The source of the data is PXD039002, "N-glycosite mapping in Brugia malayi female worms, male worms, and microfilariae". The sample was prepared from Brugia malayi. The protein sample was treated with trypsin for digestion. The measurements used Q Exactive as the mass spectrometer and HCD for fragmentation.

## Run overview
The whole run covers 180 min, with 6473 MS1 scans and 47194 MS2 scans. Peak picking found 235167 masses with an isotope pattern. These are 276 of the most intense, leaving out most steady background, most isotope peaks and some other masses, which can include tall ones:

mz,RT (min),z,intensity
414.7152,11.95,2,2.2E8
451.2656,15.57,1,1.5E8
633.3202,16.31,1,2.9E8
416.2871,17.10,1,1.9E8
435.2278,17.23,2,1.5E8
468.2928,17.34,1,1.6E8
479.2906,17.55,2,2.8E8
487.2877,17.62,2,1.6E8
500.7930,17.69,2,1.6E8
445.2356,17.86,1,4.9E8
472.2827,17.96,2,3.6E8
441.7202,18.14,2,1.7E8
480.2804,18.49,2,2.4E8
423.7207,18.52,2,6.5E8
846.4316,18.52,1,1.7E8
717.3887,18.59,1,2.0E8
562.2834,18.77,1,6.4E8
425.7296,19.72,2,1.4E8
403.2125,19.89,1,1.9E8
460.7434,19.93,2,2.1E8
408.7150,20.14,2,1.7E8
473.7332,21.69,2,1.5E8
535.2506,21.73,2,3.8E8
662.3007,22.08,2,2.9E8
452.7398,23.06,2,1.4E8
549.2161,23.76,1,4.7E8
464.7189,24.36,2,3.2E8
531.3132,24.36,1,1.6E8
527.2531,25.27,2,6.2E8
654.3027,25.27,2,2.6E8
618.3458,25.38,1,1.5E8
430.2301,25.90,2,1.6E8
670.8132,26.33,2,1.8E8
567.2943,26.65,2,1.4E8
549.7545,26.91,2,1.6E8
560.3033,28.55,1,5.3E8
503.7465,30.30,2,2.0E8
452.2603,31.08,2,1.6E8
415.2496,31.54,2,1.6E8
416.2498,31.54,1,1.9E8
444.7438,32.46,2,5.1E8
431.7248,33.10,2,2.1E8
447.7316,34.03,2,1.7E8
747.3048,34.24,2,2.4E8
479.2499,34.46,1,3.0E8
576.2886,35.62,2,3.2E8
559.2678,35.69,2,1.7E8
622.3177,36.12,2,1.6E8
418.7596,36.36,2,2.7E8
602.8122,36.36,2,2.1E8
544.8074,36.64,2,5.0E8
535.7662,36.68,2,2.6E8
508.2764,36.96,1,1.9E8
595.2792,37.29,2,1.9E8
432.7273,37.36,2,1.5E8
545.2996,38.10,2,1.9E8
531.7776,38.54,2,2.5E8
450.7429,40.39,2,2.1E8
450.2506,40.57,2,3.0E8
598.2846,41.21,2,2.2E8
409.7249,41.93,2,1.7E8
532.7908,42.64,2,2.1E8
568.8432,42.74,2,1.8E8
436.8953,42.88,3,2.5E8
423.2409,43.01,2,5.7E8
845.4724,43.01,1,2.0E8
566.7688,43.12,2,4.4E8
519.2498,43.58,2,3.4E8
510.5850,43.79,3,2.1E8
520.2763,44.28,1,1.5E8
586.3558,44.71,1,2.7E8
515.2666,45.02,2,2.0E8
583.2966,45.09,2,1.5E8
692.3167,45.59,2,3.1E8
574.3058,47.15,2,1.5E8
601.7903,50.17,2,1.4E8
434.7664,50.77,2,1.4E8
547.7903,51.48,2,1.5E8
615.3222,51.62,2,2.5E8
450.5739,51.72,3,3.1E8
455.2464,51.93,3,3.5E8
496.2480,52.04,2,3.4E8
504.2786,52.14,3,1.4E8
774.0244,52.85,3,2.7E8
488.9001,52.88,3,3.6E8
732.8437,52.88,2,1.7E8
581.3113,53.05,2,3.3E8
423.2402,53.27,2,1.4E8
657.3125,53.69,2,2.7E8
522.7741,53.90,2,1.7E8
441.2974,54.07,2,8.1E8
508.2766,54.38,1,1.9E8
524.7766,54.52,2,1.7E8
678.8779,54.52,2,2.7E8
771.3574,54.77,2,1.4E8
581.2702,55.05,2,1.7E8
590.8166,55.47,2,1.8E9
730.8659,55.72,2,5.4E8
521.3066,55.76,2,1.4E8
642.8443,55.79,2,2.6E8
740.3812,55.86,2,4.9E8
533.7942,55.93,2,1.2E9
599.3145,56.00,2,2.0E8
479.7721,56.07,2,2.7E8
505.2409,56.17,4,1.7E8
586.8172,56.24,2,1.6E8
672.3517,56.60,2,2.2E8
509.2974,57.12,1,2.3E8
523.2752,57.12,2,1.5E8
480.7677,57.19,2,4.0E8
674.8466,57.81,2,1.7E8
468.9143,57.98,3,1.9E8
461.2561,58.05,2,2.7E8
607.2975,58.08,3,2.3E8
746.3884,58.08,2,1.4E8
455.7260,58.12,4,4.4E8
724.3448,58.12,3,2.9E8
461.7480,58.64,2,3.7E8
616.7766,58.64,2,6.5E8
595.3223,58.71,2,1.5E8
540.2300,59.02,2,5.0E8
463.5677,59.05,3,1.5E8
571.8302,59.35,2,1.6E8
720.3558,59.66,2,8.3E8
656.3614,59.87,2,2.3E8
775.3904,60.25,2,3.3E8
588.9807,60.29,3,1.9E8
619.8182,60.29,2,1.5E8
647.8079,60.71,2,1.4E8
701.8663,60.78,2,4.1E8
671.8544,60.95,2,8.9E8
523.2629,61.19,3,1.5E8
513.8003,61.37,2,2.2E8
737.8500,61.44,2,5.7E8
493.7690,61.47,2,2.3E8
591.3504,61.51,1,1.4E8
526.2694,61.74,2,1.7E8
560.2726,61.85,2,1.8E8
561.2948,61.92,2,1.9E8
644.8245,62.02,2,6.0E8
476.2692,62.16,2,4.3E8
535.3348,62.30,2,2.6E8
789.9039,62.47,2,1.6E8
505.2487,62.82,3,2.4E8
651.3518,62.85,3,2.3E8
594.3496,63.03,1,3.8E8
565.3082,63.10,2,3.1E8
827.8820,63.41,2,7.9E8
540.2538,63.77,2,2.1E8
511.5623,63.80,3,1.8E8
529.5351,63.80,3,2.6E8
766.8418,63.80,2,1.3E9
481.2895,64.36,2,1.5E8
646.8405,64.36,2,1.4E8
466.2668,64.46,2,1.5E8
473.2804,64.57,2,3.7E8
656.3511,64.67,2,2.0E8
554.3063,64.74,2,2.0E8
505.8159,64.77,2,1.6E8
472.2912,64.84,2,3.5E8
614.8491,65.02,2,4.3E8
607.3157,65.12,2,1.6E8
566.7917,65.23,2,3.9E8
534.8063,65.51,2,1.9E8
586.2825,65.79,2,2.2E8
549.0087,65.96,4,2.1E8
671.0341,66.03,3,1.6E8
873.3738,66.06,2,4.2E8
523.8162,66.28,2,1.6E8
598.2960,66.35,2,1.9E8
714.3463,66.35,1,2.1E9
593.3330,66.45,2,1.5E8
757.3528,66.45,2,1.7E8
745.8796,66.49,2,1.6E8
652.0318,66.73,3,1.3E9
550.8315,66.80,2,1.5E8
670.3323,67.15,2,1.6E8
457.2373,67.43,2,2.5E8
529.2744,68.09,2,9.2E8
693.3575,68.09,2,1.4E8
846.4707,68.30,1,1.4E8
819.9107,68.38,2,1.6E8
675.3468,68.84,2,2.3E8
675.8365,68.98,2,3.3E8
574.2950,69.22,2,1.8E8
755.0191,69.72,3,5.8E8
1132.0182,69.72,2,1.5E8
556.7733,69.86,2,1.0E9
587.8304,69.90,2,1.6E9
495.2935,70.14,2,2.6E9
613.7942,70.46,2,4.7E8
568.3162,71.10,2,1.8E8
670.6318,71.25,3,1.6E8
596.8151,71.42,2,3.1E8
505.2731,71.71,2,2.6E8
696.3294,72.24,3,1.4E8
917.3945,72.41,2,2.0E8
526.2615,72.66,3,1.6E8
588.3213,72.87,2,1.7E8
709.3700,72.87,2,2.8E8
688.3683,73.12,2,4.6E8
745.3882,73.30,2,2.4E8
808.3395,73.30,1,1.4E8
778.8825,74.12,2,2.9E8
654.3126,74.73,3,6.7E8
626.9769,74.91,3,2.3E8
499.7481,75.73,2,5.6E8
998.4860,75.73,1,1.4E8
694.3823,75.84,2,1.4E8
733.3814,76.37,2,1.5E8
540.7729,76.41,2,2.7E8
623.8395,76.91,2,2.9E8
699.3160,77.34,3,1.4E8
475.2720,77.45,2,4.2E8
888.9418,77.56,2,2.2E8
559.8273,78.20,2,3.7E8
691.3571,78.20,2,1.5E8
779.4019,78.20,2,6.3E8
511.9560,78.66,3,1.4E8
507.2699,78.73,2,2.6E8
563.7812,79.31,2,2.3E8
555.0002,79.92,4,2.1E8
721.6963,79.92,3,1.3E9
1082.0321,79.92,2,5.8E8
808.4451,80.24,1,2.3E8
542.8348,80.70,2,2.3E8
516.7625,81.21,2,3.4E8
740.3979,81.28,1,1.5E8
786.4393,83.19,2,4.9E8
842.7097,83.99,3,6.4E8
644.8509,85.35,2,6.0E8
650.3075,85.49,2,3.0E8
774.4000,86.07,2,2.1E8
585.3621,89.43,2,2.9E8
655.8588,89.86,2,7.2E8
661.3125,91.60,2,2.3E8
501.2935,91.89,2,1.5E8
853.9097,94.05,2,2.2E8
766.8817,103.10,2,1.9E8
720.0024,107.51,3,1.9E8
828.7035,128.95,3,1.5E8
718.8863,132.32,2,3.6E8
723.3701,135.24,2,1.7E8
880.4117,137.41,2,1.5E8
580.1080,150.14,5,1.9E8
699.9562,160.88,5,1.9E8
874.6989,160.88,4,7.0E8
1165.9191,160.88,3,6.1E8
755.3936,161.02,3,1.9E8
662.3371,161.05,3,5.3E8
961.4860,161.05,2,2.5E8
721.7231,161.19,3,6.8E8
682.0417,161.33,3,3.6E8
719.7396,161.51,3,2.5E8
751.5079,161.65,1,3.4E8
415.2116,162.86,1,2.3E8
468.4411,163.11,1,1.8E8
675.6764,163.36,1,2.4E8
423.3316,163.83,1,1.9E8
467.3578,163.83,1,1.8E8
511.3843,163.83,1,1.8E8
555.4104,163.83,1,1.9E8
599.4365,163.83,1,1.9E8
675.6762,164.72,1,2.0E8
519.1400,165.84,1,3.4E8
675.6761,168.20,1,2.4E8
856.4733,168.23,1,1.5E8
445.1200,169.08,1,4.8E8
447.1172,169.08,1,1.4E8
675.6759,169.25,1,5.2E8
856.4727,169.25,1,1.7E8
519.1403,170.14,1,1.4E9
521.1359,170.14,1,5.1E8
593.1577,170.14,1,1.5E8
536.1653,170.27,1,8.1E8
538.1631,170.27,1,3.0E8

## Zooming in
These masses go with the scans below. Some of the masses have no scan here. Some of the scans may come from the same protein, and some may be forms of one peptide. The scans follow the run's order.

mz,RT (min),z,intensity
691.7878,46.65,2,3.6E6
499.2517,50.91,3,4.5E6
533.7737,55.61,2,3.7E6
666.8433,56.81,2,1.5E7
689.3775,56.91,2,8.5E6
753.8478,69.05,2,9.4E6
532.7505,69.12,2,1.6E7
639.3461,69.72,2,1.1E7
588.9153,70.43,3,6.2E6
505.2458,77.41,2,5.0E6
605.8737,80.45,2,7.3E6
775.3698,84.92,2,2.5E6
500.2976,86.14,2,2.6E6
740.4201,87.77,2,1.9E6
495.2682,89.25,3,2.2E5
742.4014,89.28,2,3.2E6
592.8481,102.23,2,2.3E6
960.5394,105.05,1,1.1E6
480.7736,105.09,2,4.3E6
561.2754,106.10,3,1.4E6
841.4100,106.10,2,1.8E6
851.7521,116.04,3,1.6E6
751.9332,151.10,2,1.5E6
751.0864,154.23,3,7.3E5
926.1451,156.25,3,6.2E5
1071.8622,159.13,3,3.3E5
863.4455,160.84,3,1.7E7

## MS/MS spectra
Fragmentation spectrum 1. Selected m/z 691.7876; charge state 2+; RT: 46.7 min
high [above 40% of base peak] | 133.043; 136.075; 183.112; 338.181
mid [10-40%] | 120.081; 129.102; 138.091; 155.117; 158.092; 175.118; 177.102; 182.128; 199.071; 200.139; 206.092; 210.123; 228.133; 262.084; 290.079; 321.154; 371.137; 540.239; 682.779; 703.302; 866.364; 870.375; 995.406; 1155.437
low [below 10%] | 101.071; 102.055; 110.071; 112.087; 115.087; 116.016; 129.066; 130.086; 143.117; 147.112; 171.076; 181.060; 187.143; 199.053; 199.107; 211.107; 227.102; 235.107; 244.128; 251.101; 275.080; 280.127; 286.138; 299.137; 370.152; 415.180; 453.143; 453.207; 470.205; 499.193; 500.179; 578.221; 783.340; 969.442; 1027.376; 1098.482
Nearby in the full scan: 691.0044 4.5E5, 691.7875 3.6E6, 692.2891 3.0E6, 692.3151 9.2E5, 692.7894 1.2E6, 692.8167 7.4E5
Likeliest peptide: QVC[Carbamidomethyl]EYYSDYR
Confidence: very strong
Source protein: V-type proton ATPase subunit (Bma-vha-16, A0A1I9G668)
Marked peaks: a1 at 101.071 | immonium E at 102.055 | immonium R-NH3 at 112.087 | immonium C(cam) at 133.043 | immonium Y at 136.075 | y1-NH3 at 158.092 | y1 at 175.118 | a2 at 200.139 | b2-H2O at 210.123 | b2-NH3 at 211.107 | b2 at 228.133 | YS internal at 251.101 | C[Carbamidomethyl]E-CO internal at 262.084 | C[Carbamidomethyl]E internal at 290.079 | y2-NH3 at 321.154 | y2 at 338.181 | b3-H2O at 370.152 | b3-NH3 at 371.137 | C[Carbamidomethyl]EY internal at 453.143 | y3 at 453.207 | b4-H2O at 499.193 | b4-NH3 at 500.179 | y4 at 540.239 | y8²⁺ at 578.221 | precursor-H2O²⁺ at 682.779 | y5 at 703.302 | y6 at 866.364 | y7 at 995.406 | b8-H2O at 1027.376 | y8 at 1155.437

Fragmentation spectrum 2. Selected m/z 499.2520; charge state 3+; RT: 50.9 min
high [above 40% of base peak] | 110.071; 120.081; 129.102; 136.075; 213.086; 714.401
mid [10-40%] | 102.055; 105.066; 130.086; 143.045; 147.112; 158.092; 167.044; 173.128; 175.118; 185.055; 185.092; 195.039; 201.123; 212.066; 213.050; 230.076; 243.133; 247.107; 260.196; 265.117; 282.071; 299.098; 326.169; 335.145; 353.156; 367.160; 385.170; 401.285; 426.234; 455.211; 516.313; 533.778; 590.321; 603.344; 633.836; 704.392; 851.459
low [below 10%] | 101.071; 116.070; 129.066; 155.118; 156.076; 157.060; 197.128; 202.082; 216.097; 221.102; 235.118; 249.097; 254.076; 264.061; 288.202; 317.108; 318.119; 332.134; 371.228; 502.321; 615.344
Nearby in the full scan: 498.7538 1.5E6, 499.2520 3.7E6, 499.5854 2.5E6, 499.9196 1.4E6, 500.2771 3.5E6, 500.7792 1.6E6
Likeliest peptide: DNSISQHPDIELK
Confidence: very strong
Source protein: K Homology domain-containing protein (Bma-imph-1, A0A4E9FD47)
Marked peaks: immonium Q at 101.071 | immonium E at 102.055 | immonium H at 110.071 | y1-H2O at 129.102 | y1-NH3 at 130.086 | y1 at 147.112 | a2 at 202.082 | b2-H2O at 212.066 | b2-NH3 at 213.050 | b2 at 230.076 | y2 at 260.196 | b3-H2O at 299.098 | b3 at 317.108 | PDI internal at 326.169 | SQH-H2O internal at 335.145 | SQH internal at 353.156 | y3-H2O at 371.228 | y7²⁺ at 426.234 | PDIE internal at 455.211 | y4 at 502.321 | y9²⁺ at 533.778 | y10²⁺ at 590.321 | y11²⁺ at 633.836 | y6 at 714.401 | y7 at 851.459

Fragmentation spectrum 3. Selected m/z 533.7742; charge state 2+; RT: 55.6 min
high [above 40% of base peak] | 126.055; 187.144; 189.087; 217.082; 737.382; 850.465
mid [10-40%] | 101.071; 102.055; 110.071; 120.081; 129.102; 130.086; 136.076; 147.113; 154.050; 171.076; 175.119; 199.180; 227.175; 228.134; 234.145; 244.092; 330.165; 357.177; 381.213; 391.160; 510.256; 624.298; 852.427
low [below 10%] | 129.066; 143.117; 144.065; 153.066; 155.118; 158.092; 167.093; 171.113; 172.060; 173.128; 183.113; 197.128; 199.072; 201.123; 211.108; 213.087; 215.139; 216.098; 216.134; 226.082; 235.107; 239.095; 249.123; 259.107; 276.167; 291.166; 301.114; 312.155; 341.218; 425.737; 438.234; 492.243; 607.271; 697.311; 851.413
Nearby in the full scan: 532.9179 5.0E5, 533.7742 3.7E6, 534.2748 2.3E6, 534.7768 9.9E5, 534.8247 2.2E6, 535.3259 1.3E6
Likeliest peptide: SEILNEFSK
Confidence: very strong
Source protein: SSD domain-containing protein (Bm4054, A0A4E9F2I9)
Marked peaks: immonium E at 102.055 | immonium F at 120.081 | y1-H2O at 129.102 | y1-NH3 at 130.086 | y1 at 147.113 | a2 at 189.087 | b2-H2O at 199.072 | IL-CO internal at 199.180 | NE-CO internal at 216.098 | y2-H2O at 216.134 | b2 at 217.082 | NE-H2O internal at 226.082 | IL internal at 227.175 | LN internal at 228.134 | y2 at 234.145 | FS internal at 235.107 | NE internal at 244.092 | b3-H2O at 312.155 | b3 at 330.165 | ILN internal at 341.218 | LNE internal at 357.177 | y3 at 381.213 | NEF internal at 391.160 | y7²⁺ at 425.737 | y4-H2O at 492.243 | y4 at 510.256 | y5-NH3 at 607.271 | y5 at 624.298 | y6 at 737.382 | y7 at 850.465

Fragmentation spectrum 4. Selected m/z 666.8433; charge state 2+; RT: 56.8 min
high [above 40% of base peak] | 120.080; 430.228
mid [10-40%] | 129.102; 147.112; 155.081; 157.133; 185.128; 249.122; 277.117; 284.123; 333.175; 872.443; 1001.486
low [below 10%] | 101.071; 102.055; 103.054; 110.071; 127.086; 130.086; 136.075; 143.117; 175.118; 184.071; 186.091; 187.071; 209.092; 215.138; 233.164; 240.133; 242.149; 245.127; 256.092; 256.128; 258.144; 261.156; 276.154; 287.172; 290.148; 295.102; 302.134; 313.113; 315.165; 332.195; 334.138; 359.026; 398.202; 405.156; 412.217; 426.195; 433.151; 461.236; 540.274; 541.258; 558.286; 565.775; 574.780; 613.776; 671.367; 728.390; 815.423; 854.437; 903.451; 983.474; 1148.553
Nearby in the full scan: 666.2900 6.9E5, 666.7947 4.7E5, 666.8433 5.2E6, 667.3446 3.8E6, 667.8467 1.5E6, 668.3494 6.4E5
Likeliest peptide: ALFEGSGLQPGEK
Confidence: very strong
Source protein: V-type proton ATPase subunit (Bma-vha-16, A0A1I9G668)
Marked peaks: immonium Q at 101.071 | immonium E at 102.055 | immonium F at 120.080 | PG-CO internal at 127.086 | y1-H2O at 129.102 | y1-NH3 at 130.086 | y1 at 147.112 | PG internal at 155.081 | a2 at 157.133 | b2 at 185.128 | EG internal at 187.071 | LF-CO internal at 233.164 | LQ internal at 242.149 | FE-CO internal at 249.122 | y2-H2O at 258.144 | LF internal at 261.156 | y2 at 276.154 | FE internal at 277.117 | PGE internal at 284.123 | y3-H2O at 315.165 | b3 at 332.195 | y3 at 333.175 | FEG internal at 334.138 | y4-H2O at 412.217 | y4 at 430.228 | b4 at 461.236 | y5-H2O at 540.274 | y5-NH3 at 541.258 | y5 at 558.286 | y11-H2O²⁺ at 565.775 | y11²⁺ at 574.780 | y6 at 671.367 | y7 at 728.390 | y8 at 815.423 | y9-H2O at 854.437 | y9 at 872.443 | b9 at 903.451 | b10-NH3 at 983.474 | y10 at 1001.486 | y11 at 1148.553

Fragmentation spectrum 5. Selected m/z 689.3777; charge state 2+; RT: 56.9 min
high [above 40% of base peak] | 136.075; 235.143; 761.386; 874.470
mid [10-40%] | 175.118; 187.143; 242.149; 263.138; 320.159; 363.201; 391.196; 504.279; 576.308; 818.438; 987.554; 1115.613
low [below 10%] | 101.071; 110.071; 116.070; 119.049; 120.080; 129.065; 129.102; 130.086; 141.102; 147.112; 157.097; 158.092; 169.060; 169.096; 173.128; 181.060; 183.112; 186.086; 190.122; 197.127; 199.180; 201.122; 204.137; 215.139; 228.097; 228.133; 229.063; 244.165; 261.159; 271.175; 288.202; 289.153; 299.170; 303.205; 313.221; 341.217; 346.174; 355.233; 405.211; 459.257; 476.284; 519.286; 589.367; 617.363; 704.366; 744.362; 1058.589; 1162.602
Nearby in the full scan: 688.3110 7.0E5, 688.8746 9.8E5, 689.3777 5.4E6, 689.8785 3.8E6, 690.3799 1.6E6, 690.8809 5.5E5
Likeliest peptide: YVGAIIGQGGSSIR
Confidence: very strong
Source protein: K Homology domain-containing protein (Bma-imph-1, A0A4E9FD47)
Marked peaks: immonium Q at 101.071 | GA internal at 129.065 | VG-CO internal at 129.102 | immonium Y at 136.075 | VG internal at 157.097 | y1-NH3 at 158.092 | SI-CO internal at 173.128 | y1 at 175.118 | SI-H2O internal at 183.112 | GQ internal at 186.086 | SI internal at 201.122 | VGA internal at 228.133 | a2 at 235.143 | GAI internal at 242.149 | b2 at 263.138 | y2-NH3 at 271.175 | y2 at 288.202 | IGQ internal at 299.170 | b3 at 320.159 | VGAI internal at 341.217 | GAII internal at 355.233 | a4 at 363.201 | b4 at 391.196 | a5 at 476.284 | b5 at 504.279 | y5 at 519.286 | y6 at 576.308 | a6 at 589.367 | b6 at 617.363 | y7 at 704.366 | y8-NH3 at 744.362 | y8 at 761.386 | y9 at 874.470 | y10 at 987.554 | y11 at 1058.589 | y12 at 1115.613

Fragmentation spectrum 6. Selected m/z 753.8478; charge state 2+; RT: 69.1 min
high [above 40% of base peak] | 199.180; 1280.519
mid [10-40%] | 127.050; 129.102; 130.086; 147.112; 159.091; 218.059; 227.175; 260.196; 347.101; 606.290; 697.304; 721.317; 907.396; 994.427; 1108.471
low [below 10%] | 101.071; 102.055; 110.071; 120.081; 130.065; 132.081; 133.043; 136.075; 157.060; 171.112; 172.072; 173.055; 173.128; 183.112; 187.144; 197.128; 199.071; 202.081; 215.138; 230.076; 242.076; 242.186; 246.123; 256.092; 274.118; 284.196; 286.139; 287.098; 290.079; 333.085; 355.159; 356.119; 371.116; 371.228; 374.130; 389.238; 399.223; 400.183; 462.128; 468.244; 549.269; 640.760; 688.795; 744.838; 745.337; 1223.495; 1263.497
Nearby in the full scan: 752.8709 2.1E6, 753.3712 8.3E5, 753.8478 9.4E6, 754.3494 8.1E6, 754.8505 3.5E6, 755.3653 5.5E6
Likeliest peptide: ILGDNSWDGC[Carbamidomethyl]ELK
Confidence: very strong
Source protein: Ubiquitin carboxyl-terminal hydrolase (bma-usp-14, A0A1U7F451)
Marked peaks: immonium E at 102.055 | y1-H2O at 129.102 | y1-NH3 at 130.086 | immonium C(cam) at 133.043 | y1 at 147.112 | immonium W at 159.091 | LG internal at 171.112 | GD internal at 173.055 | a2 at 199.180 | NS internal at 202.081 | GC[Carbamidomethyl] internal at 218.059 | b2 at 227.175 | DN internal at 230.076 | y2-H2O at 242.186 | SW-CO internal at 246.123 | y2 at 260.196 | SW internal at 274.118 | b3 at 284.196 | LGD internal at 286.139 | GDN internal at 287.098 | C[Carbamidomethyl]E internal at 290.079 | DGC[Carbamidomethyl] internal at 333.085 | GC[Carbamidomethyl]E internal at 347.101 | y3-H2O at 371.228 | GDNS internal at 374.130 | y3 at 389.238 | b4 at 399.223 | LGDN internal at 400.183 | DGC[Carbamidomethyl]E internal at 462.128 | y4 at 549.269 | y5 at 606.290 | y11²⁺ at 640.760 | y12-NH3²⁺ at 688.795 | y12²⁺ at 697.304 | y6 at 721.317 | precursor-H2O²⁺ at 744.838 | precursor-NH3²⁺ at 745.337 | y7 at 907.396 | y8 at 994.427 | y9 at 1108.471 | y10 at 1223.495 | y11-NH3 at 1263.497 | y11 at 1280.519

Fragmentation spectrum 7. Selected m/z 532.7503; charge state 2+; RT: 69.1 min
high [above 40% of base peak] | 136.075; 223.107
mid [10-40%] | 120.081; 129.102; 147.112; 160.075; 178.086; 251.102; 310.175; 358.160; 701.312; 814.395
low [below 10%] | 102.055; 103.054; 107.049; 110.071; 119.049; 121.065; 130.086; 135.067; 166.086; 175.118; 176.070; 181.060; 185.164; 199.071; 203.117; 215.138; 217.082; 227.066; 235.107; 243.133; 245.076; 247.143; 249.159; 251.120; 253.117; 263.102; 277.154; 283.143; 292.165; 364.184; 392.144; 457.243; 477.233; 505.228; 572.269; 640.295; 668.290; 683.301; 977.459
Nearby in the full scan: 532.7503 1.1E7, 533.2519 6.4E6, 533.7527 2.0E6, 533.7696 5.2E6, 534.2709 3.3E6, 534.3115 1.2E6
Likeliest peptide: SYLEDFYK
Confidence: very strong
Source protein: V-type proton ATPase subunit (Bma-vha-16, A0A1I9G668)
Marked peaks: immonium E at 102.055 | immonium F at 120.081 | y1-H2O at 129.102 | y1-NH3 at 130.086 | immonium Y at 136.075 | y1 at 147.112 | LE-CO internal at 215.138 | ED-CO internal at 217.082 | a2 at 223.107 | ED-H2O internal at 227.066 | DF-CO internal at 235.107 | LE internal at 243.133 | ED internal at 245.076 | YL-CO internal at 249.159 | b2 at 251.102 | DF internal at 263.102 | YL internal at 277.154 | y2-H2O at 292.165 | y2 at 310.175 | LED internal at 358.160 | b3 at 364.184 | EDF internal at 392.144 | y3 at 457.243 | LEDF internal at 505.228 | y4 at 572.269 | y5-H2O at 683.301 | y5 at 701.312 | y6 at 814.395 | y7 at 977.459

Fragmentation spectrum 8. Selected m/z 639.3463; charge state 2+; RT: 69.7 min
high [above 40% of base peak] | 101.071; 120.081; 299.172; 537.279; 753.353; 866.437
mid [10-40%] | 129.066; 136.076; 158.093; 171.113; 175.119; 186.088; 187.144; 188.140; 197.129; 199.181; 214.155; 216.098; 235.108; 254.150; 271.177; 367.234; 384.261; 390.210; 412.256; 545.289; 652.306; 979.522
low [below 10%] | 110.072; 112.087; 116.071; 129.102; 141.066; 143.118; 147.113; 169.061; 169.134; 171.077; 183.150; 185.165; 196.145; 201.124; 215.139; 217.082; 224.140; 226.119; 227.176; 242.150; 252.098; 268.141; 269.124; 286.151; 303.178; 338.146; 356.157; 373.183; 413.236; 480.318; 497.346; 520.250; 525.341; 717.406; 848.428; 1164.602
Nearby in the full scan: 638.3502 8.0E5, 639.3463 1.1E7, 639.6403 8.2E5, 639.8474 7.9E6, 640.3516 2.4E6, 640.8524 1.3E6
Likeliest peptide: LGQLITDFSQR
Confidence: very strong
Source protein: K Homology domain-containing protein (Bma-imph-1, A0A4E9FD47)
Marked peaks: immonium Q at 101.071 | immonium R-NH3 at 112.087 | immonium F at 120.081 | a2 at 143.118 | y1-NH3 at 158.093 | b2 at 171.113 | y1 at 175.119 | GQ internal at 186.088 | IT-CO internal at 187.144 | IT-H2O internal at 197.129 | LI-CO internal at 199.181 | QL-CO internal at 214.155 | IT internal at 215.139 | SQ internal at 216.098 | TD internal at 217.082 | LI internal at 227.176 | FS internal at 235.108 | QL internal at 242.150 | a3 at 271.177 | y2-NH3 at 286.151 | b3 at 299.172 | y2 at 303.178 | y3-NH3 at 373.183 | a4 at 384.261 | y3 at 390.210 | b4 at 412.256 | a5 at 497.346 | y4-NH3 at 520.250 | b5 at 525.341 | y4 at 537.279 | y9-H2O²⁺ at 545.289 | y5 at 652.306 | y6 at 753.353 | y7-H2O at 848.428 | y7 at 866.437 | y8 at 979.522 | y10 at 1164.602

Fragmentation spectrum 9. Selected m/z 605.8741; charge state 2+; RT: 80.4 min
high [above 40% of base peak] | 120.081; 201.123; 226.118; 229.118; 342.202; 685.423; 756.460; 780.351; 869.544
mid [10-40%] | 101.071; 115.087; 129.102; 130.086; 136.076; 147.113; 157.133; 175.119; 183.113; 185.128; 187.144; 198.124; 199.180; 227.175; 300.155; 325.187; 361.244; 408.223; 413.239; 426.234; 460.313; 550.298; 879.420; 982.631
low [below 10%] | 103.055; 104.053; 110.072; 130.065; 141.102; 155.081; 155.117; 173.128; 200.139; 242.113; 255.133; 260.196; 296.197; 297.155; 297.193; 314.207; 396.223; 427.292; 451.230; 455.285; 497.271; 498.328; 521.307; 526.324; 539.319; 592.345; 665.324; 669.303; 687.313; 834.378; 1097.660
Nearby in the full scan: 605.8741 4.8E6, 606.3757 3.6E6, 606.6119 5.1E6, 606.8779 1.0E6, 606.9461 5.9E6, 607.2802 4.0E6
Likeliest peptide: LDILAPQVTIK
Confidence: very strong
Source protein: Pyridoxal kinase (Bma-pdxk-1, A0A4E9FG83)
Marked peaks: immonium Q at 101.071 | y1-H2O at 129.102 | y1-NH3 at 130.086 | y1 at 147.113 | a2 at 201.123 | b2 at 229.118 | y2 at 260.196 | APQ internal at 297.155 | a3 at 314.207 | PQV internal at 325.187 | b3 at 342.202 | y3 at 361.244 | APQV internal at 396.223 | DILA internal at 413.239 | PQVT internal at 426.234 | a4 at 427.292 | b4 at 455.285 | y4 at 460.313 | a5 at 498.328 | b5 at 526.324 | PQVTI internal at 539.319 | y6 at 685.423 | y7 at 756.460 | y8 at 869.544 | y9 at 982.631 | y10 at 1097.660

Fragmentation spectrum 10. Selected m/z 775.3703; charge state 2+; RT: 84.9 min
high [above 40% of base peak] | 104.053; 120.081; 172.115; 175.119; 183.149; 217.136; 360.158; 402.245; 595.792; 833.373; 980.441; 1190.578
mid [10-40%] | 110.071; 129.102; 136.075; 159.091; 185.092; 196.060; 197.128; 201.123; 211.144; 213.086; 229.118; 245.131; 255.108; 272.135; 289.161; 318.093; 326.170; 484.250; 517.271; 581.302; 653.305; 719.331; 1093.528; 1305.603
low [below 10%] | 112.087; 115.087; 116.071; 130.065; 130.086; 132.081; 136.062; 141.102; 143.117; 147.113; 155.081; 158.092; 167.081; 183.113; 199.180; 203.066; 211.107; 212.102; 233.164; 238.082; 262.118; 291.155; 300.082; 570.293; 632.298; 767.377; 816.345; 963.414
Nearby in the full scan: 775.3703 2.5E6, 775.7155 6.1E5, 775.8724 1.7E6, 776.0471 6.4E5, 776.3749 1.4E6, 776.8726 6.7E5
Likeliest peptide: MLDPIFNSDDLNR
Confidence: very strong
Source protein: Bm4397 (Bm4397, A0A0H5S520)
Marked peaks: immonium M at 104.053 | immonium R-NH3 at 112.087 | immonium F at 120.081 | y1-NH3 at 158.092 | y1 at 175.119 | PI-CO internal at 183.149 | DP-CO internal at 185.092 | LD-CO internal at 201.123 | SD internal at 203.066 | PI internal at 211.144 | DP internal at 213.086 | a2 at 217.136 | LD internal at 229.118 | b2 at 245.131 | FN internal at 262.118 | y2-NH3 at 272.135 | y2 at 289.161 | SDD-H2O internal at 300.082 | SDD internal at 318.093 | LDP internal at 326.170 | b3 at 360.158 | y3 at 402.245 | y4 at 517.271 | b5 at 570.293 | y10²⁺ at 595.792 | y5 at 632.298 | y11²⁺ at 653.305 | y6 at 719.331 | y7-NH3 at 816.345 | y7 at 833.373 | y8-NH3 at 963.414 | y8 at 980.441 | y9 at 1093.528 | y10 at 1190.578 | y11 at 1305.603

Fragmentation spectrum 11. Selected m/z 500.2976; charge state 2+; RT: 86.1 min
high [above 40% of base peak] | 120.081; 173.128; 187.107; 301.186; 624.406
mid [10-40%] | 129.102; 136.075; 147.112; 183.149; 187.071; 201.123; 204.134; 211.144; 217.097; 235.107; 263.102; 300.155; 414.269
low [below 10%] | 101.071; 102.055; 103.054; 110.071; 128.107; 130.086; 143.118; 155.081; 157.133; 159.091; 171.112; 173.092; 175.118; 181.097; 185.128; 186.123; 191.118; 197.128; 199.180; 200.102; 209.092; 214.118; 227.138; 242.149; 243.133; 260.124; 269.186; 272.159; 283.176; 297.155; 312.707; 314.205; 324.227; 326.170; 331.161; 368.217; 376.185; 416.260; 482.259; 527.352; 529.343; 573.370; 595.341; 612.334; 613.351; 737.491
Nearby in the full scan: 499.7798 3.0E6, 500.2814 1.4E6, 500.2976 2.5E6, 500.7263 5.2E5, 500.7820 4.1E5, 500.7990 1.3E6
Likeliest peptide: FDIPILPGK
Confidence: very strong
Source protein: Pyridoxal kinase (Bma-pdxk-1, A0A4E9FG83)
Marked peaks: immonium F at 120.081 | y1-H2O at 129.102 | y1-NH3 at 130.086 | y1 at 147.112 | PG internal at 155.081 | IP-CO internal at 183.149 | y2-H2O at 186.123 | y2-NH3 at 187.107 | y2 at 204.134 | IP internal at 211.144 | a2 at 235.107 | b2 at 263.102 | y3-H2O at 283.176 | y3 at 301.186 | y6²⁺ at 312.707 | IPI internal at 324.227 | DIP internal at 326.170 | b3 at 376.185 | y4 at 414.269 | y5 at 527.352 | y6 at 624.406 | y7 at 737.491

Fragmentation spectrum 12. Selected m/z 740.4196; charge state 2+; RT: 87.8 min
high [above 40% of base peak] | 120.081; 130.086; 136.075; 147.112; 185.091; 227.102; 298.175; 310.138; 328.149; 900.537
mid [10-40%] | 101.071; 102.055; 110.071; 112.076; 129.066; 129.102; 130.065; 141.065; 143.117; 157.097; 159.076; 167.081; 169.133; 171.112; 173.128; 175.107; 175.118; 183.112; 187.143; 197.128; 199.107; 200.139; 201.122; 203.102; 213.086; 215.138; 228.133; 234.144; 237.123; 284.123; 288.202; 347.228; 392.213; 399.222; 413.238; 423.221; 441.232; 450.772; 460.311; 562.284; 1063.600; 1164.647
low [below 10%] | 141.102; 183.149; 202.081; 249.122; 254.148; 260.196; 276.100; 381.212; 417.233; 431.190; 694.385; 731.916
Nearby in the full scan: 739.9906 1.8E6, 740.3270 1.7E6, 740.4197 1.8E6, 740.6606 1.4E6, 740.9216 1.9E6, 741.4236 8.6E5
Likeliest peptide: TTLTYPETIISLK
Confidence: very strong
Source protein: SSD domain-containing protein (Bm4054, A0A4E9F2I9)
Marked peaks: immonium E at 102.055 | y1-H2O at 129.102 | y1-NH3 at 130.086 | immonium Y at 136.075 | y1 at 147.112 | IS-CO internal at 173.128 | a2 at 175.107 | IS-H2O internal at 183.112 | b2-H2O at 185.091 | TL-CO internal at 187.143 | TL-H2O internal at 197.128 | PE-CO internal at 199.107 | IS internal at 201.122 | b2 at 203.102 | TL internal at 215.138 | PE internal at 227.102 | y2 at 260.196 | b3-H2O at 298.175 | PET-H2O internal at 310.138 | PET internal at 328.149 | y3 at 347.228 | b4-H2O at 399.222 | b4 at 417.233 | PETI internal at 441.232 | y8²⁺ at 450.772 | y4 at 460.311 | b5-H2O at 562.284 | y8 at 900.537 | y9 at 1063.600 | y10 at 1164.647

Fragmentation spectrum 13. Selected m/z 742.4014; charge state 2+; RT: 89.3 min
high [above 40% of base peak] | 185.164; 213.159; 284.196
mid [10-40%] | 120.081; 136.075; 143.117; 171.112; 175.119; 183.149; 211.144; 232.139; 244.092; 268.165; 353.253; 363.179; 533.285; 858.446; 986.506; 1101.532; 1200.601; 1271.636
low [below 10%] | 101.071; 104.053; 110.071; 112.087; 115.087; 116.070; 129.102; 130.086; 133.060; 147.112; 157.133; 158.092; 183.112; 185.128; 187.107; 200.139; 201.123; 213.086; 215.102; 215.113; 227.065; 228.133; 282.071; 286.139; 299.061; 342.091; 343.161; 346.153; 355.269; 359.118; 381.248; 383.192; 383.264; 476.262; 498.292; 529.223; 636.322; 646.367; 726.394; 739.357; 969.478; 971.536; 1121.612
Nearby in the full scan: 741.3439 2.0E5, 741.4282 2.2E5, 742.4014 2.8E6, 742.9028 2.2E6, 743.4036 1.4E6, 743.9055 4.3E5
Likeliest peptide: VIAVDQDPLGIMGR
Confidence: very strong
Source protein: Alpha-galactosidase (bma-gana-1, A0A0K0JI77)
Marked peaks: immonium Q at 101.071 | immonium M at 104.053 | immonium R-NH3 at 112.087 | AV-CO internal at 143.117 | IA-CO internal at 157.133 | y1-NH3 at 158.092 | AV internal at 171.112 | y1 at 175.119 | PL-CO internal at 183.149 | IA internal at 185.128 | a2 at 185.164 | VD-CO internal at 187.107 | PL internal at 211.144 | DP internal at 213.086 | b2 at 213.159 | VD internal at 215.102 | y2-NH3 at 215.113 | y2 at 232.139 | DQ internal at 244.092 | PLG internal at 268.165 | b3 at 284.196 | AVD internal at 286.139 | VDQ internal at 343.161 | y3-NH3 at 346.153 | a4 at 355.269 | DQD internal at 359.118 | y3 at 363.179 | PLGI internal at 381.248 | DPLG internal at 383.192 | b4 at 383.264 | y4 at 476.262 | b5 at 498.292 | y5 at 533.285 | y12²⁺ at 636.322 | y6 at 646.367 | y7-NH3 at 726.394 | y8 at 858.446 | y9-NH3 at 969.478 | y9 at 986.506 | y10 at 1101.532 | b11 at 1121.612 | y11 at 1200.601 | y12 at 1271.636

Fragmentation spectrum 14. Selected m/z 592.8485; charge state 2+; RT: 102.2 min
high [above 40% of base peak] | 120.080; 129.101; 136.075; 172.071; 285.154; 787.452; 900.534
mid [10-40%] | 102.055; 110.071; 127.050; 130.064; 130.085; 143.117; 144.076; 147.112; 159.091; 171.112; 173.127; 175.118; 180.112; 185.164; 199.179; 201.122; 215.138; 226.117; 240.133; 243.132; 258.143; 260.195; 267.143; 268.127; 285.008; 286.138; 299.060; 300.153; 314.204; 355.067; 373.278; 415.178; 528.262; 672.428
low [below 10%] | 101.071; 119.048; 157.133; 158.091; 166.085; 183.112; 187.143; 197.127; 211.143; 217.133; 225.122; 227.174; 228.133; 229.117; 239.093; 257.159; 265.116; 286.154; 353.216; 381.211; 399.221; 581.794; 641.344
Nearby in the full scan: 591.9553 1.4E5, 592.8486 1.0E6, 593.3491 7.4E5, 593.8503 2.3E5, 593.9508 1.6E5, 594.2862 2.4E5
Likeliest peptide: NGLLDGLELIK
Confidence: very strong
Source protein: Bm4397 (Bm4397, A0A0H5S520)
Marked peaks: immonium E at 102.055 | y1-H2O at 129.101 | y1-NH3 at 130.085 | a2 at 144.076 | y1 at 147.112 | b2 at 172.071 | a3 at 257.159 | y2 at 260.195 | b3-H2O at 267.143 | b3-NH3 at 268.127 | b3 at 285.154 | LDG internal at 286.138 | GLE internal at 300.153 | y3 at 373.278 | b4-NH3 at 381.211 | GLLD internal at 399.221 | DGLE internal at 415.178 | y6 at 672.428 | y7 at 787.452 | y8 at 900.534

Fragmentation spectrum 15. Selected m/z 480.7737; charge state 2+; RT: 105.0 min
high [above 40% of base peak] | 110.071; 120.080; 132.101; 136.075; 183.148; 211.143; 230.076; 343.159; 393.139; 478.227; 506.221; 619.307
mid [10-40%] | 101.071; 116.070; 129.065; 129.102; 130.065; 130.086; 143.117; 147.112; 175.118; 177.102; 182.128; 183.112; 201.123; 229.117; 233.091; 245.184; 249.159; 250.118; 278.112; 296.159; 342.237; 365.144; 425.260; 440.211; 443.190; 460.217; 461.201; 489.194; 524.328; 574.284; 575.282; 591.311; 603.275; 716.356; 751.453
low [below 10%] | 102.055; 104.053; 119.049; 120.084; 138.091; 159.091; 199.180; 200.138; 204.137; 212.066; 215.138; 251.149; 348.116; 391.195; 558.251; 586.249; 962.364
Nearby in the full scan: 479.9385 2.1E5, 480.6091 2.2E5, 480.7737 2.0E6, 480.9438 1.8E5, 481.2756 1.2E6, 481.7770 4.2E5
Likeliest peptide: IDNYIPIL
Confidence: very strong
Source protein: V-type proton ATPase subunit (Bma-vha-16, A0A1I9G668)
Marked peaks: y1 at 132.101 | immonium Y at 136.075 | a2 at 201.123 | b2 at 229.117 | y2 at 245.184 | y3 at 342.237 | b3 at 343.159 | NYI internal at 391.195 | DNY internal at 393.139 | a4 at 478.227 | b4-NH3 at 489.194 | b4 at 506.221 | a5 at 591.311 | b5 at 619.307 | b6 at 716.356

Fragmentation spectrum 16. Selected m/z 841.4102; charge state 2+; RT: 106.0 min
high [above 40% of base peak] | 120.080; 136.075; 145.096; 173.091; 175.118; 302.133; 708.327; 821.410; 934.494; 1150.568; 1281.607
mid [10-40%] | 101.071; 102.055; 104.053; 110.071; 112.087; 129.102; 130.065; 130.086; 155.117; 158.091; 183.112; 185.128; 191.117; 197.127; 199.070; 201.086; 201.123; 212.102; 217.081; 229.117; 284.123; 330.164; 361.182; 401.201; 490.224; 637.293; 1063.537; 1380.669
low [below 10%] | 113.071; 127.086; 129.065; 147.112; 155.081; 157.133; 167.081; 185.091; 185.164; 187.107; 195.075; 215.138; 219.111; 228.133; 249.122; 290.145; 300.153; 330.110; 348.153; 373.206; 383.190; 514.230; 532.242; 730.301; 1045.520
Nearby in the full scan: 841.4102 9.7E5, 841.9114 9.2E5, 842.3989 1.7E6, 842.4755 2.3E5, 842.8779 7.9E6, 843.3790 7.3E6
Likeliest peptide: TAEVMSEILAFEADR
Confidence: very strong
Source protein: V-type proton ATPase subunit (Bma-vha-16, A0A1I9G668)
Marked peaks: immonium E at 102.055 | immonium M at 104.053 | immonium R-NH3 at 112.087 | immonium F at 120.080 | a2 at 145.096 | b2-H2O at 155.081 | LA-CO internal at 157.133 | y1-NH3 at 158.091 | b2 at 173.091 | y1 at 175.118 | LA internal at 185.128 | AF-CO internal at 191.117 | SE-H2O internal at 199.070 | AE internal at 201.086 | EV-CO internal at 201.123 | SE internal at 217.081 | AF internal at 219.111 | EV internal at 229.117 | b3-H2O at 284.123 | y2 at 290.145 | AEV internal at 300.153 | b3 at 302.133 | SEI internal at 330.164 | AFE internal at 348.153 | y3 at 361.182 | a4 at 373.206 | b4-H2O at 383.190 | b4 at 401.201 | y4 at 490.224 | b5-H2O at 514.230 | b5 at 532.242 | y5 at 637.293 | y6 at 708.327 | b7-H2O at 730.301 | y7 at 821.410 | y8 at 934.494 | b10 at 1045.520 | y9 at 1063.537 | y10 at 1150.568 | y11 at 1281.607 | y12 at 1380.669

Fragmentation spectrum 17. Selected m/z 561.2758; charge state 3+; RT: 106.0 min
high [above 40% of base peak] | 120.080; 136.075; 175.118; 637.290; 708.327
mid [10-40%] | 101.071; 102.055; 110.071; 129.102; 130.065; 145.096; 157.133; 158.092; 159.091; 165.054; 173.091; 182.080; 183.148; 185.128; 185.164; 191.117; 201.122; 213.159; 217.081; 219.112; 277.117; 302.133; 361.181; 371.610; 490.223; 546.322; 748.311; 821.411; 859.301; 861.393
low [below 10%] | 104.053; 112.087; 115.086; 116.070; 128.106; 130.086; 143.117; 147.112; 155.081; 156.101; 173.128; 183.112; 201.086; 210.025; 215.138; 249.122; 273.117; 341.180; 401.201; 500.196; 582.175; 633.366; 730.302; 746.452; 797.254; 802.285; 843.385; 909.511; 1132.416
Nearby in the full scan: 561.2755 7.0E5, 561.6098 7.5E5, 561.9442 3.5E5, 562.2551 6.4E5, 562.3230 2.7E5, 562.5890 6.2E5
Same neutral mass as scan 16, at another charge and at about the same time. Shared peaks include scan 16's b3, b4, y1, y3, y4, y5, y6 and y7.
Likeliest peptide: TAEVMSEILAFEADR
Confidence: very strong
Source protein: V-type proton ATPase subunit (Bma-vha-16, A0A1I9G668)
Marked peaks: immonium E at 102.055 | immonium M at 104.053 | immonium R-NH3 at 112.087 | immonium F at 120.080 | a2 at 145.096 | b2-H2O at 155.081 | LA-CO internal at 157.133 | y1-NH3 at 158.092 | b2 at 173.091 | y1 at 175.118 | LA internal at 185.128 | AF-CO internal at 191.117 | AE internal at 201.086 | SE internal at 217.081 | AF internal at 219.112 | FE-CO internal at 249.122 | y2-NH3 at 273.117 | FE internal at 277.117 | b3 at 302.133 | y3 at 361.181 | b4 at 401.201 | y4 at 490.223 | y5 at 637.290 | y6 at 708.327 | b7-H2O at 730.302 | b7 at 748.311 | y7 at 821.411 | b8-H2O at 843.385 | b8 at 861.393

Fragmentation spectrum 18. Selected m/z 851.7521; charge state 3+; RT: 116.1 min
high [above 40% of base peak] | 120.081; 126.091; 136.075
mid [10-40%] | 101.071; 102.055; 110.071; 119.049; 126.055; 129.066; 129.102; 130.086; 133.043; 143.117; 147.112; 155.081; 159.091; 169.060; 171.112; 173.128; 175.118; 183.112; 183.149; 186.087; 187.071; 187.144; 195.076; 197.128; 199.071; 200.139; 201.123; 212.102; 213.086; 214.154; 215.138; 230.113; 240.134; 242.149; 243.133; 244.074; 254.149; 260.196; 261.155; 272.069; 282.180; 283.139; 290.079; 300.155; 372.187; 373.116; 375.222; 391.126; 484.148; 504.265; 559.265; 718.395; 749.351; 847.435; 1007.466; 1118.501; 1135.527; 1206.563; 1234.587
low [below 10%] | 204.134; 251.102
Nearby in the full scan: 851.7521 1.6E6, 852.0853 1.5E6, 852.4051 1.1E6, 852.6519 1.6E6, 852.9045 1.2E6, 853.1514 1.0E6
Likeliest peptide: EGILTQTDYANLVQC[Carbamidomethyl]ETLEDLK
Confidence: very strong
Source protein: V-type proton ATPase subunit (Bma-vha-16, A0A1I9G668)
Marked peaks: immonium Q at 101.071 | a1 at 102.055 | y1-H2O at 129.102 | y1-NH3 at 130.086 | immonium C(cam) at 133.043 | immonium Y at 136.075 | y1 at 147.112 | b2-H2O at 169.060 | b2 at 187.071 | y2 at 260.196 | b3 at 300.155 | C[Carbamidomethyl]ET-H2O internal at 373.116 | y3 at 375.222 | C[Carbamidomethyl]ET internal at 391.126 | y4 at 504.265 | y9-H2O²⁺ at 559.265 | y6 at 718.395 | y7 at 847.435 | y8 at 1007.466 | y9-NH3 at 1118.501 | y9 at 1135.527 | b11 at 1206.563 | y10 at 1234.587

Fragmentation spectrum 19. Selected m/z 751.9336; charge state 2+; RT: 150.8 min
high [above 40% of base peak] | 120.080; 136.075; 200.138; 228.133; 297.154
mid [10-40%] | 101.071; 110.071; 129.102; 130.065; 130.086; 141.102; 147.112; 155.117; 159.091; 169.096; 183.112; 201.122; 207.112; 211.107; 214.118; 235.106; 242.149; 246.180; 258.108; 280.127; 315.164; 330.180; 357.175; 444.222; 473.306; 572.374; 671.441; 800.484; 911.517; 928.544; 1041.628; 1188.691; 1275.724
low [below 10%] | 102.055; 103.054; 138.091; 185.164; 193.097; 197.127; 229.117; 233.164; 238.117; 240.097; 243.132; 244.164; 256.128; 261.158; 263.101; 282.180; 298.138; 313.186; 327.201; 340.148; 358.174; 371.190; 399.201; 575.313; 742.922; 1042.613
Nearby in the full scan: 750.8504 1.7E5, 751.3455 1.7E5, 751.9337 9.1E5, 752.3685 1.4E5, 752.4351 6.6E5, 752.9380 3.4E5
Likeliest peptide: NLSFLQEVVNIVK
Confidence: very strong
Source protein: Pyridoxal kinase (Bma-pdxk-1, A0A4E9FG83)
Marked peaks: immonium Q at 101.071 | immonium E at 102.055 | immonium F at 120.080 | y1-H2O at 129.102 | y1-NH3 at 130.086 | y1 at 147.112 | LS-H2O internal at 183.112 | a2 at 200.138 | LS internal at 201.122 | SF-CO internal at 207.112 | b2-NH3 at 211.107 | VN internal at 214.118 | b2 at 228.133 | EV internal at 229.117 | FL-CO internal at 233.164 | SF internal at 235.106 | QE-H2O internal at 240.097 | LQ internal at 242.149 | y2 at 246.180 | QE internal at 258.108 | FL internal at 261.158 | b3-H2O at 297.154 | b3-NH3 at 298.138 | VVN internal at 313.186 | b3 at 315.164 | VNI internal at 327.201 | QEV internal at 357.175 | LQE internal at 371.190 | b4-H2O at 444.222 | y4 at 473.306 | y5 at 572.374 | b5 at 575.313 | y6 at 671.441 | precursor-H2O²⁺ at 742.922 | y7 at 800.484 | y8-NH3 at 911.517 | y8 at 928.544 | y9 at 1041.628 | y10 at 1188.691 | y11 at 1275.724

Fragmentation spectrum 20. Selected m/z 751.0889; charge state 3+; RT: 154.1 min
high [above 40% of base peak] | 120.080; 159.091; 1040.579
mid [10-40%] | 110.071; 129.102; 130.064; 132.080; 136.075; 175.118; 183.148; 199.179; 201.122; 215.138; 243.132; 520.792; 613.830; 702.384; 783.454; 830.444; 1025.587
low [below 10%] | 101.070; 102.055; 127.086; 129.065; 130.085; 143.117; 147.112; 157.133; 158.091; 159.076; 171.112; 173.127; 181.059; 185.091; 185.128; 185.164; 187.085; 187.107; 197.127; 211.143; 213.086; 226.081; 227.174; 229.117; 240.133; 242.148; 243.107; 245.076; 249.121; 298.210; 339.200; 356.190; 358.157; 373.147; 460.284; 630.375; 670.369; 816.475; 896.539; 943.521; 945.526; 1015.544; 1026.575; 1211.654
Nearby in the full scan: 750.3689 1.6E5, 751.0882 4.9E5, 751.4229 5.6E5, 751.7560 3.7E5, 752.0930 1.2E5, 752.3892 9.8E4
Likeliest peptide: KDEILAILEWPIQNQLATR
Confidence: very strong
Source protein: SSD domain-containing protein (Bm4054, A0A4E9F2I9)
Marked peaks: immonium Q at 101.070 | immonium E at 102.055 | y1-NH3 at 158.091 | immonium W at 159.091 | y1 at 175.118 | b3²⁺ at 187.085 | ILA internal at 298.210 | PIQ internal at 339.200 | IQN internal at 356.190 | DEI internal at 358.157 | y4 at 460.284 | y9²⁺ at 520.792 | y10²⁺ at 613.830 | b6 at 670.369 | y6 at 702.384 | b7 at 783.454 | y7 at 830.444 | b8 at 896.539 | y8 at 943.521 | b9 at 1025.587 | y9 at 1040.579 | b10 at 1211.654

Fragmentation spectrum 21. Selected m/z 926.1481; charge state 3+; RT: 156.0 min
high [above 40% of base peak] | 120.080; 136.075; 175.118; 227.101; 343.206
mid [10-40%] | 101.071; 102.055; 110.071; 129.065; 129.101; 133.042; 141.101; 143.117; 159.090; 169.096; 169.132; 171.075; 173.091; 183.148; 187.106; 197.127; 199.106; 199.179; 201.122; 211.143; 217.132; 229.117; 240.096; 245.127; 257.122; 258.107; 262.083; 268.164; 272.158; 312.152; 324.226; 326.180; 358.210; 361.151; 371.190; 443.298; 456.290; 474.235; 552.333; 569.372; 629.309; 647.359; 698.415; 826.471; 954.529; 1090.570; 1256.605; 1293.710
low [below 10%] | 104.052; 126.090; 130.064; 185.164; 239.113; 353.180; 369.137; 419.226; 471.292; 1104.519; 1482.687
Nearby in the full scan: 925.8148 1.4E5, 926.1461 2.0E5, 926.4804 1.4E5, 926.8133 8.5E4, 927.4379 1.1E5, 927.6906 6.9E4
Likeliest peptide: FPLILDLYDMC[Carbamidomethyl]TPELQQELLPAR isolated at M+1
Confidence: strong
Source protein: Ubiquitin carboxyl-terminal hydrolase (bma-usp-14, A0A1U7F451)
Marked peaks: immonium Q at 101.071 | immonium E at 102.055 | immonium M at 104.052 | immonium F at 120.080 | immonium C(cam) at 133.042 | immonium Y at 136.075 | PA-CO internal at 141.101 | PA internal at 169.096 | y1 at 175.118 | PL-CO internal at 183.148 | TP internal at 199.106 | LD-CO internal at 201.122 | PL internal at 211.143 | a2 at 217.132 | PE internal at 227.101 | LD internal at 229.117 | QE-H2O internal at 240.096 | b2 at 245.127 | QQ internal at 257.122 | QE internal at 258.107 | C[Carbamidomethyl]T internal at 262.083 | PLI internal at 324.226 | y3-NH3 at 326.180 | y3 at 343.206 | ELQ-H2O internal at 353.180 | b3 at 358.210 | ELQ internal at 371.190 | a4 at 443.298 | y4 at 456.290 | b4 at 471.292 | PLILD internal at 552.333 | y5 at 569.372 | y11²⁺ at 647.359 | y6 at 698.415 | y7 at 826.471 | y8 at 954.529 | b9 at 1090.570 | y11 at 1293.710 | b12 at 1482.687

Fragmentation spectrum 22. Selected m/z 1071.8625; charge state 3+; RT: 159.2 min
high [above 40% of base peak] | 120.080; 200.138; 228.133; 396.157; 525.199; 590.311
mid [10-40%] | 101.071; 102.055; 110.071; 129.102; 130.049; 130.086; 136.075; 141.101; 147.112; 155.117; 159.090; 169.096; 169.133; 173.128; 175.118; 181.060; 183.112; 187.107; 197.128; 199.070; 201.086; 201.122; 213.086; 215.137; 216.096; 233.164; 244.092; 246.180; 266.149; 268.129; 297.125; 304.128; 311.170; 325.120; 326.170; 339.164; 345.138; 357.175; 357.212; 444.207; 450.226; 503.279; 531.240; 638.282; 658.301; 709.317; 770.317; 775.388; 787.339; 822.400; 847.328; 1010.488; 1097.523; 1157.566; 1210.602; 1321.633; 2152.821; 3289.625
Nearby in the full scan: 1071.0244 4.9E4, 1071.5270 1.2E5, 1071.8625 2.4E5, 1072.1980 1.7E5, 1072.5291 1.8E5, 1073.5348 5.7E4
Likeliest peptide: NLESDVEPVSVTNETFLQLSC[Carbamidomethyl]FLSQEVK isolated at M+1
Confidence: strong
Source protein: Ubiquitin carboxyl-terminal hydrolase (bma-usp-14, A0A1U7F451)
Marked peaks: immonium Q at 101.071 | immonium E at 102.055 | immonium F at 120.080 | y1-H2O at 129.102 | y1-NH3 at 130.086 | y1 at 147.112 | a2 at 200.138 | b2 at 228.133 | y2 at 246.180 | VEP internal at 326.170 | b3-H2O at 339.164 | TNE internal at 345.138 | b3 at 357.175 | y3-H2O at 357.212 | b4 at 444.207 | y4 at 503.279 | y5 at 590.311 | b6 at 658.301 | b7-NH3 at 770.317 | b7 at 787.339 | y8 at 1010.488 | y9 at 1097.523 | y10 at 1210.602 | y11-NH3 at 1321.633

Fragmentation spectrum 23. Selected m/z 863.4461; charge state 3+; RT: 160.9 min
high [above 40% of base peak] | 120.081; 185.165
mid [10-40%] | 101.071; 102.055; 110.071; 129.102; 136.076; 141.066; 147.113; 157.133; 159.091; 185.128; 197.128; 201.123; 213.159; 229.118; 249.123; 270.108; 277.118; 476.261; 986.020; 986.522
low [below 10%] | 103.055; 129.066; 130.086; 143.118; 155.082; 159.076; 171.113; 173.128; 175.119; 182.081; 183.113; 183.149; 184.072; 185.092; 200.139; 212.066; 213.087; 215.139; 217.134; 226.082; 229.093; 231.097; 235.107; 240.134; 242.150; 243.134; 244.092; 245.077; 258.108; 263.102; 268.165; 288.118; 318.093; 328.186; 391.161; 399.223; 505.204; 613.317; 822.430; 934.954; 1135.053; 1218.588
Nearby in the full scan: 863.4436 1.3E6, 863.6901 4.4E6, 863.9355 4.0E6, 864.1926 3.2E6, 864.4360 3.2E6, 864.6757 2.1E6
Likeliest peptide: FENNIDLVALAGIFDETLHPFGR
Confidence: strong
Source protein: alpha-1,2-Mannosidase (Bm3259, A0A4E9FMF1)
Marked peaks: immonium E at 102.055 | immonium H at 110.071 | immonium F at 120.081 | y1 at 175.119 | LAG internal at 242.150 | a2 at 249.123 | b2 at 277.118 | DLV internal at 328.186 | b3 at 391.161 | DLVA internal at 399.223 | y4 at 476.261 | b4 at 505.204 | y5 at 613.317 | y15²⁺ at 822.430 | y18²⁺ at 986.020 | y18²⁺ iso1 at 986.522 | y10 at 1218.588

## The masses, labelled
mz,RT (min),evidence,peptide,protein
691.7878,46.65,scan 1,QVC[Carbamidomethyl]EYYSDYR,Bma-vha-16
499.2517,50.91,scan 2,DNSISQHPDIELK,Bma-imph-1
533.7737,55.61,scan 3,SEILNEFSK,SSD domain-containing protein (A0A4E9F2I9)
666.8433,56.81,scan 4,ALFEGSGLQPGEK,Bma-vha-16
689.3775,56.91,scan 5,YVGAIIGQGGSSIR,Bma-imph-1
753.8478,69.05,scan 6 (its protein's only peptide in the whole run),ILGDNSWDGC[Carbamidomethyl]ELK,bma-usp-14 (rests on one peptide)
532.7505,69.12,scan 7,SYLEDFYK,Bma-vha-16
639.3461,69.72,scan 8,LGQLITDFSQR,Bma-imph-1
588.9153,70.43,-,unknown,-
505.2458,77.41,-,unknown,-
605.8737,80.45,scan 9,LDILAPQVTIK,Bma-pdxk-1
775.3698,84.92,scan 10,MLDPIFNSDDLNR,Bm4397 (A0A0H5S520)
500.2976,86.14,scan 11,FDIPILPGK,Bma-pdxk-1
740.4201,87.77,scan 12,TTLTYPETIISLK,SSD domain-containing protein (A0A4E9F2I9)
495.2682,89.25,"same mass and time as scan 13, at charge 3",VIAVDQDPLGIMGR,bma-gana-1
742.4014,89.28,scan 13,VIAVDQDPLGIMGR,bma-gana-1
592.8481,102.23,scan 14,NGLLDGLELIK,Bm4397 (A0A0H5S520)
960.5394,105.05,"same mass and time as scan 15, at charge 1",IDNYIPIL,Bma-vha-16
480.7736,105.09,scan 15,IDNYIPIL,Bma-vha-16
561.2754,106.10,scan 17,TAEVMSEILAFEADR,Bma-vha-16
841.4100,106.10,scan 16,TAEVMSEILAFEADR,Bma-vha-16
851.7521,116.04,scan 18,EGILTQTDYANLVQC[Carbamidomethyl]ETLEDLK,Bma-vha-16
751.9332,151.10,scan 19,NLSFLQEVVNIVK,Bma-pdxk-1
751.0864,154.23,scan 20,KDEILAILEWPIQNQLATR,SSD domain-containing protein (A0A4E9F2I9)
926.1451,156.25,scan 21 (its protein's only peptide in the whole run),FPLILDLYDMC[Carbamidomethyl]TPELQQELLPAR isolated at M+1,bma-usp-14 (rests on one peptide)
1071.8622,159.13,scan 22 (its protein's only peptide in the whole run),NLESDVEPVSVTNETFLQLSC[Carbamidomethyl]FLSQEVK isolated at M+1,bma-usp-14 (rests on one peptide)
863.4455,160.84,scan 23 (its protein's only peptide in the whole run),FENNIDLVALAGIFDETLHPFGR,"alpha-1,2-Mannosidase (A0A4E9FMF1) (rests on one peptide)"

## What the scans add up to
- Scans 1, 4, 7, 15, 16, 17 and 18: 6 peptides of V-type proton ATPase subunit (Bma-vha-16, A0A1I9G668). These scans cover residues 51-72, 214-221, 230-244, 292-314 and 370-377 of its 377 residues.
- Scans 2, 5 and 8: 3 peptides of K Homology domain-containing protein (Bma-imph-1, A0A4E9FD47). These scans cover residues 147-160, 216-228 and 601-611 of its 639 residues.
- Scans 3, 12 and 20: 3 peptides of SSD domain-containing protein (Bm4054, A0A4E9F2I9). These scans cover residues 324-336, 379-387 and 720-738 of its 1264 residues.
- Scans 6, 21 and 22: 3 peptides of Ubiquitin carboxyl-terminal hydrolase (bma-usp-14, A0A1U7F451). These scans cover residues 49-61, 249-276 and 341-363 of its 487 residues.
- Scans 9, 11 and 19: 3 peptides of Pyridoxal kinase (Bma-pdxk-1, A0A4E9FG83). These scans cover residues 103-115, 226-234 and 304-314 of its 319 residues.
- Scans 10 and 14: 2 peptides of Bm4397 (Bm4397, A0A0H5S520). These scans cover residues 118-128 and 159-171 of its 207 residues.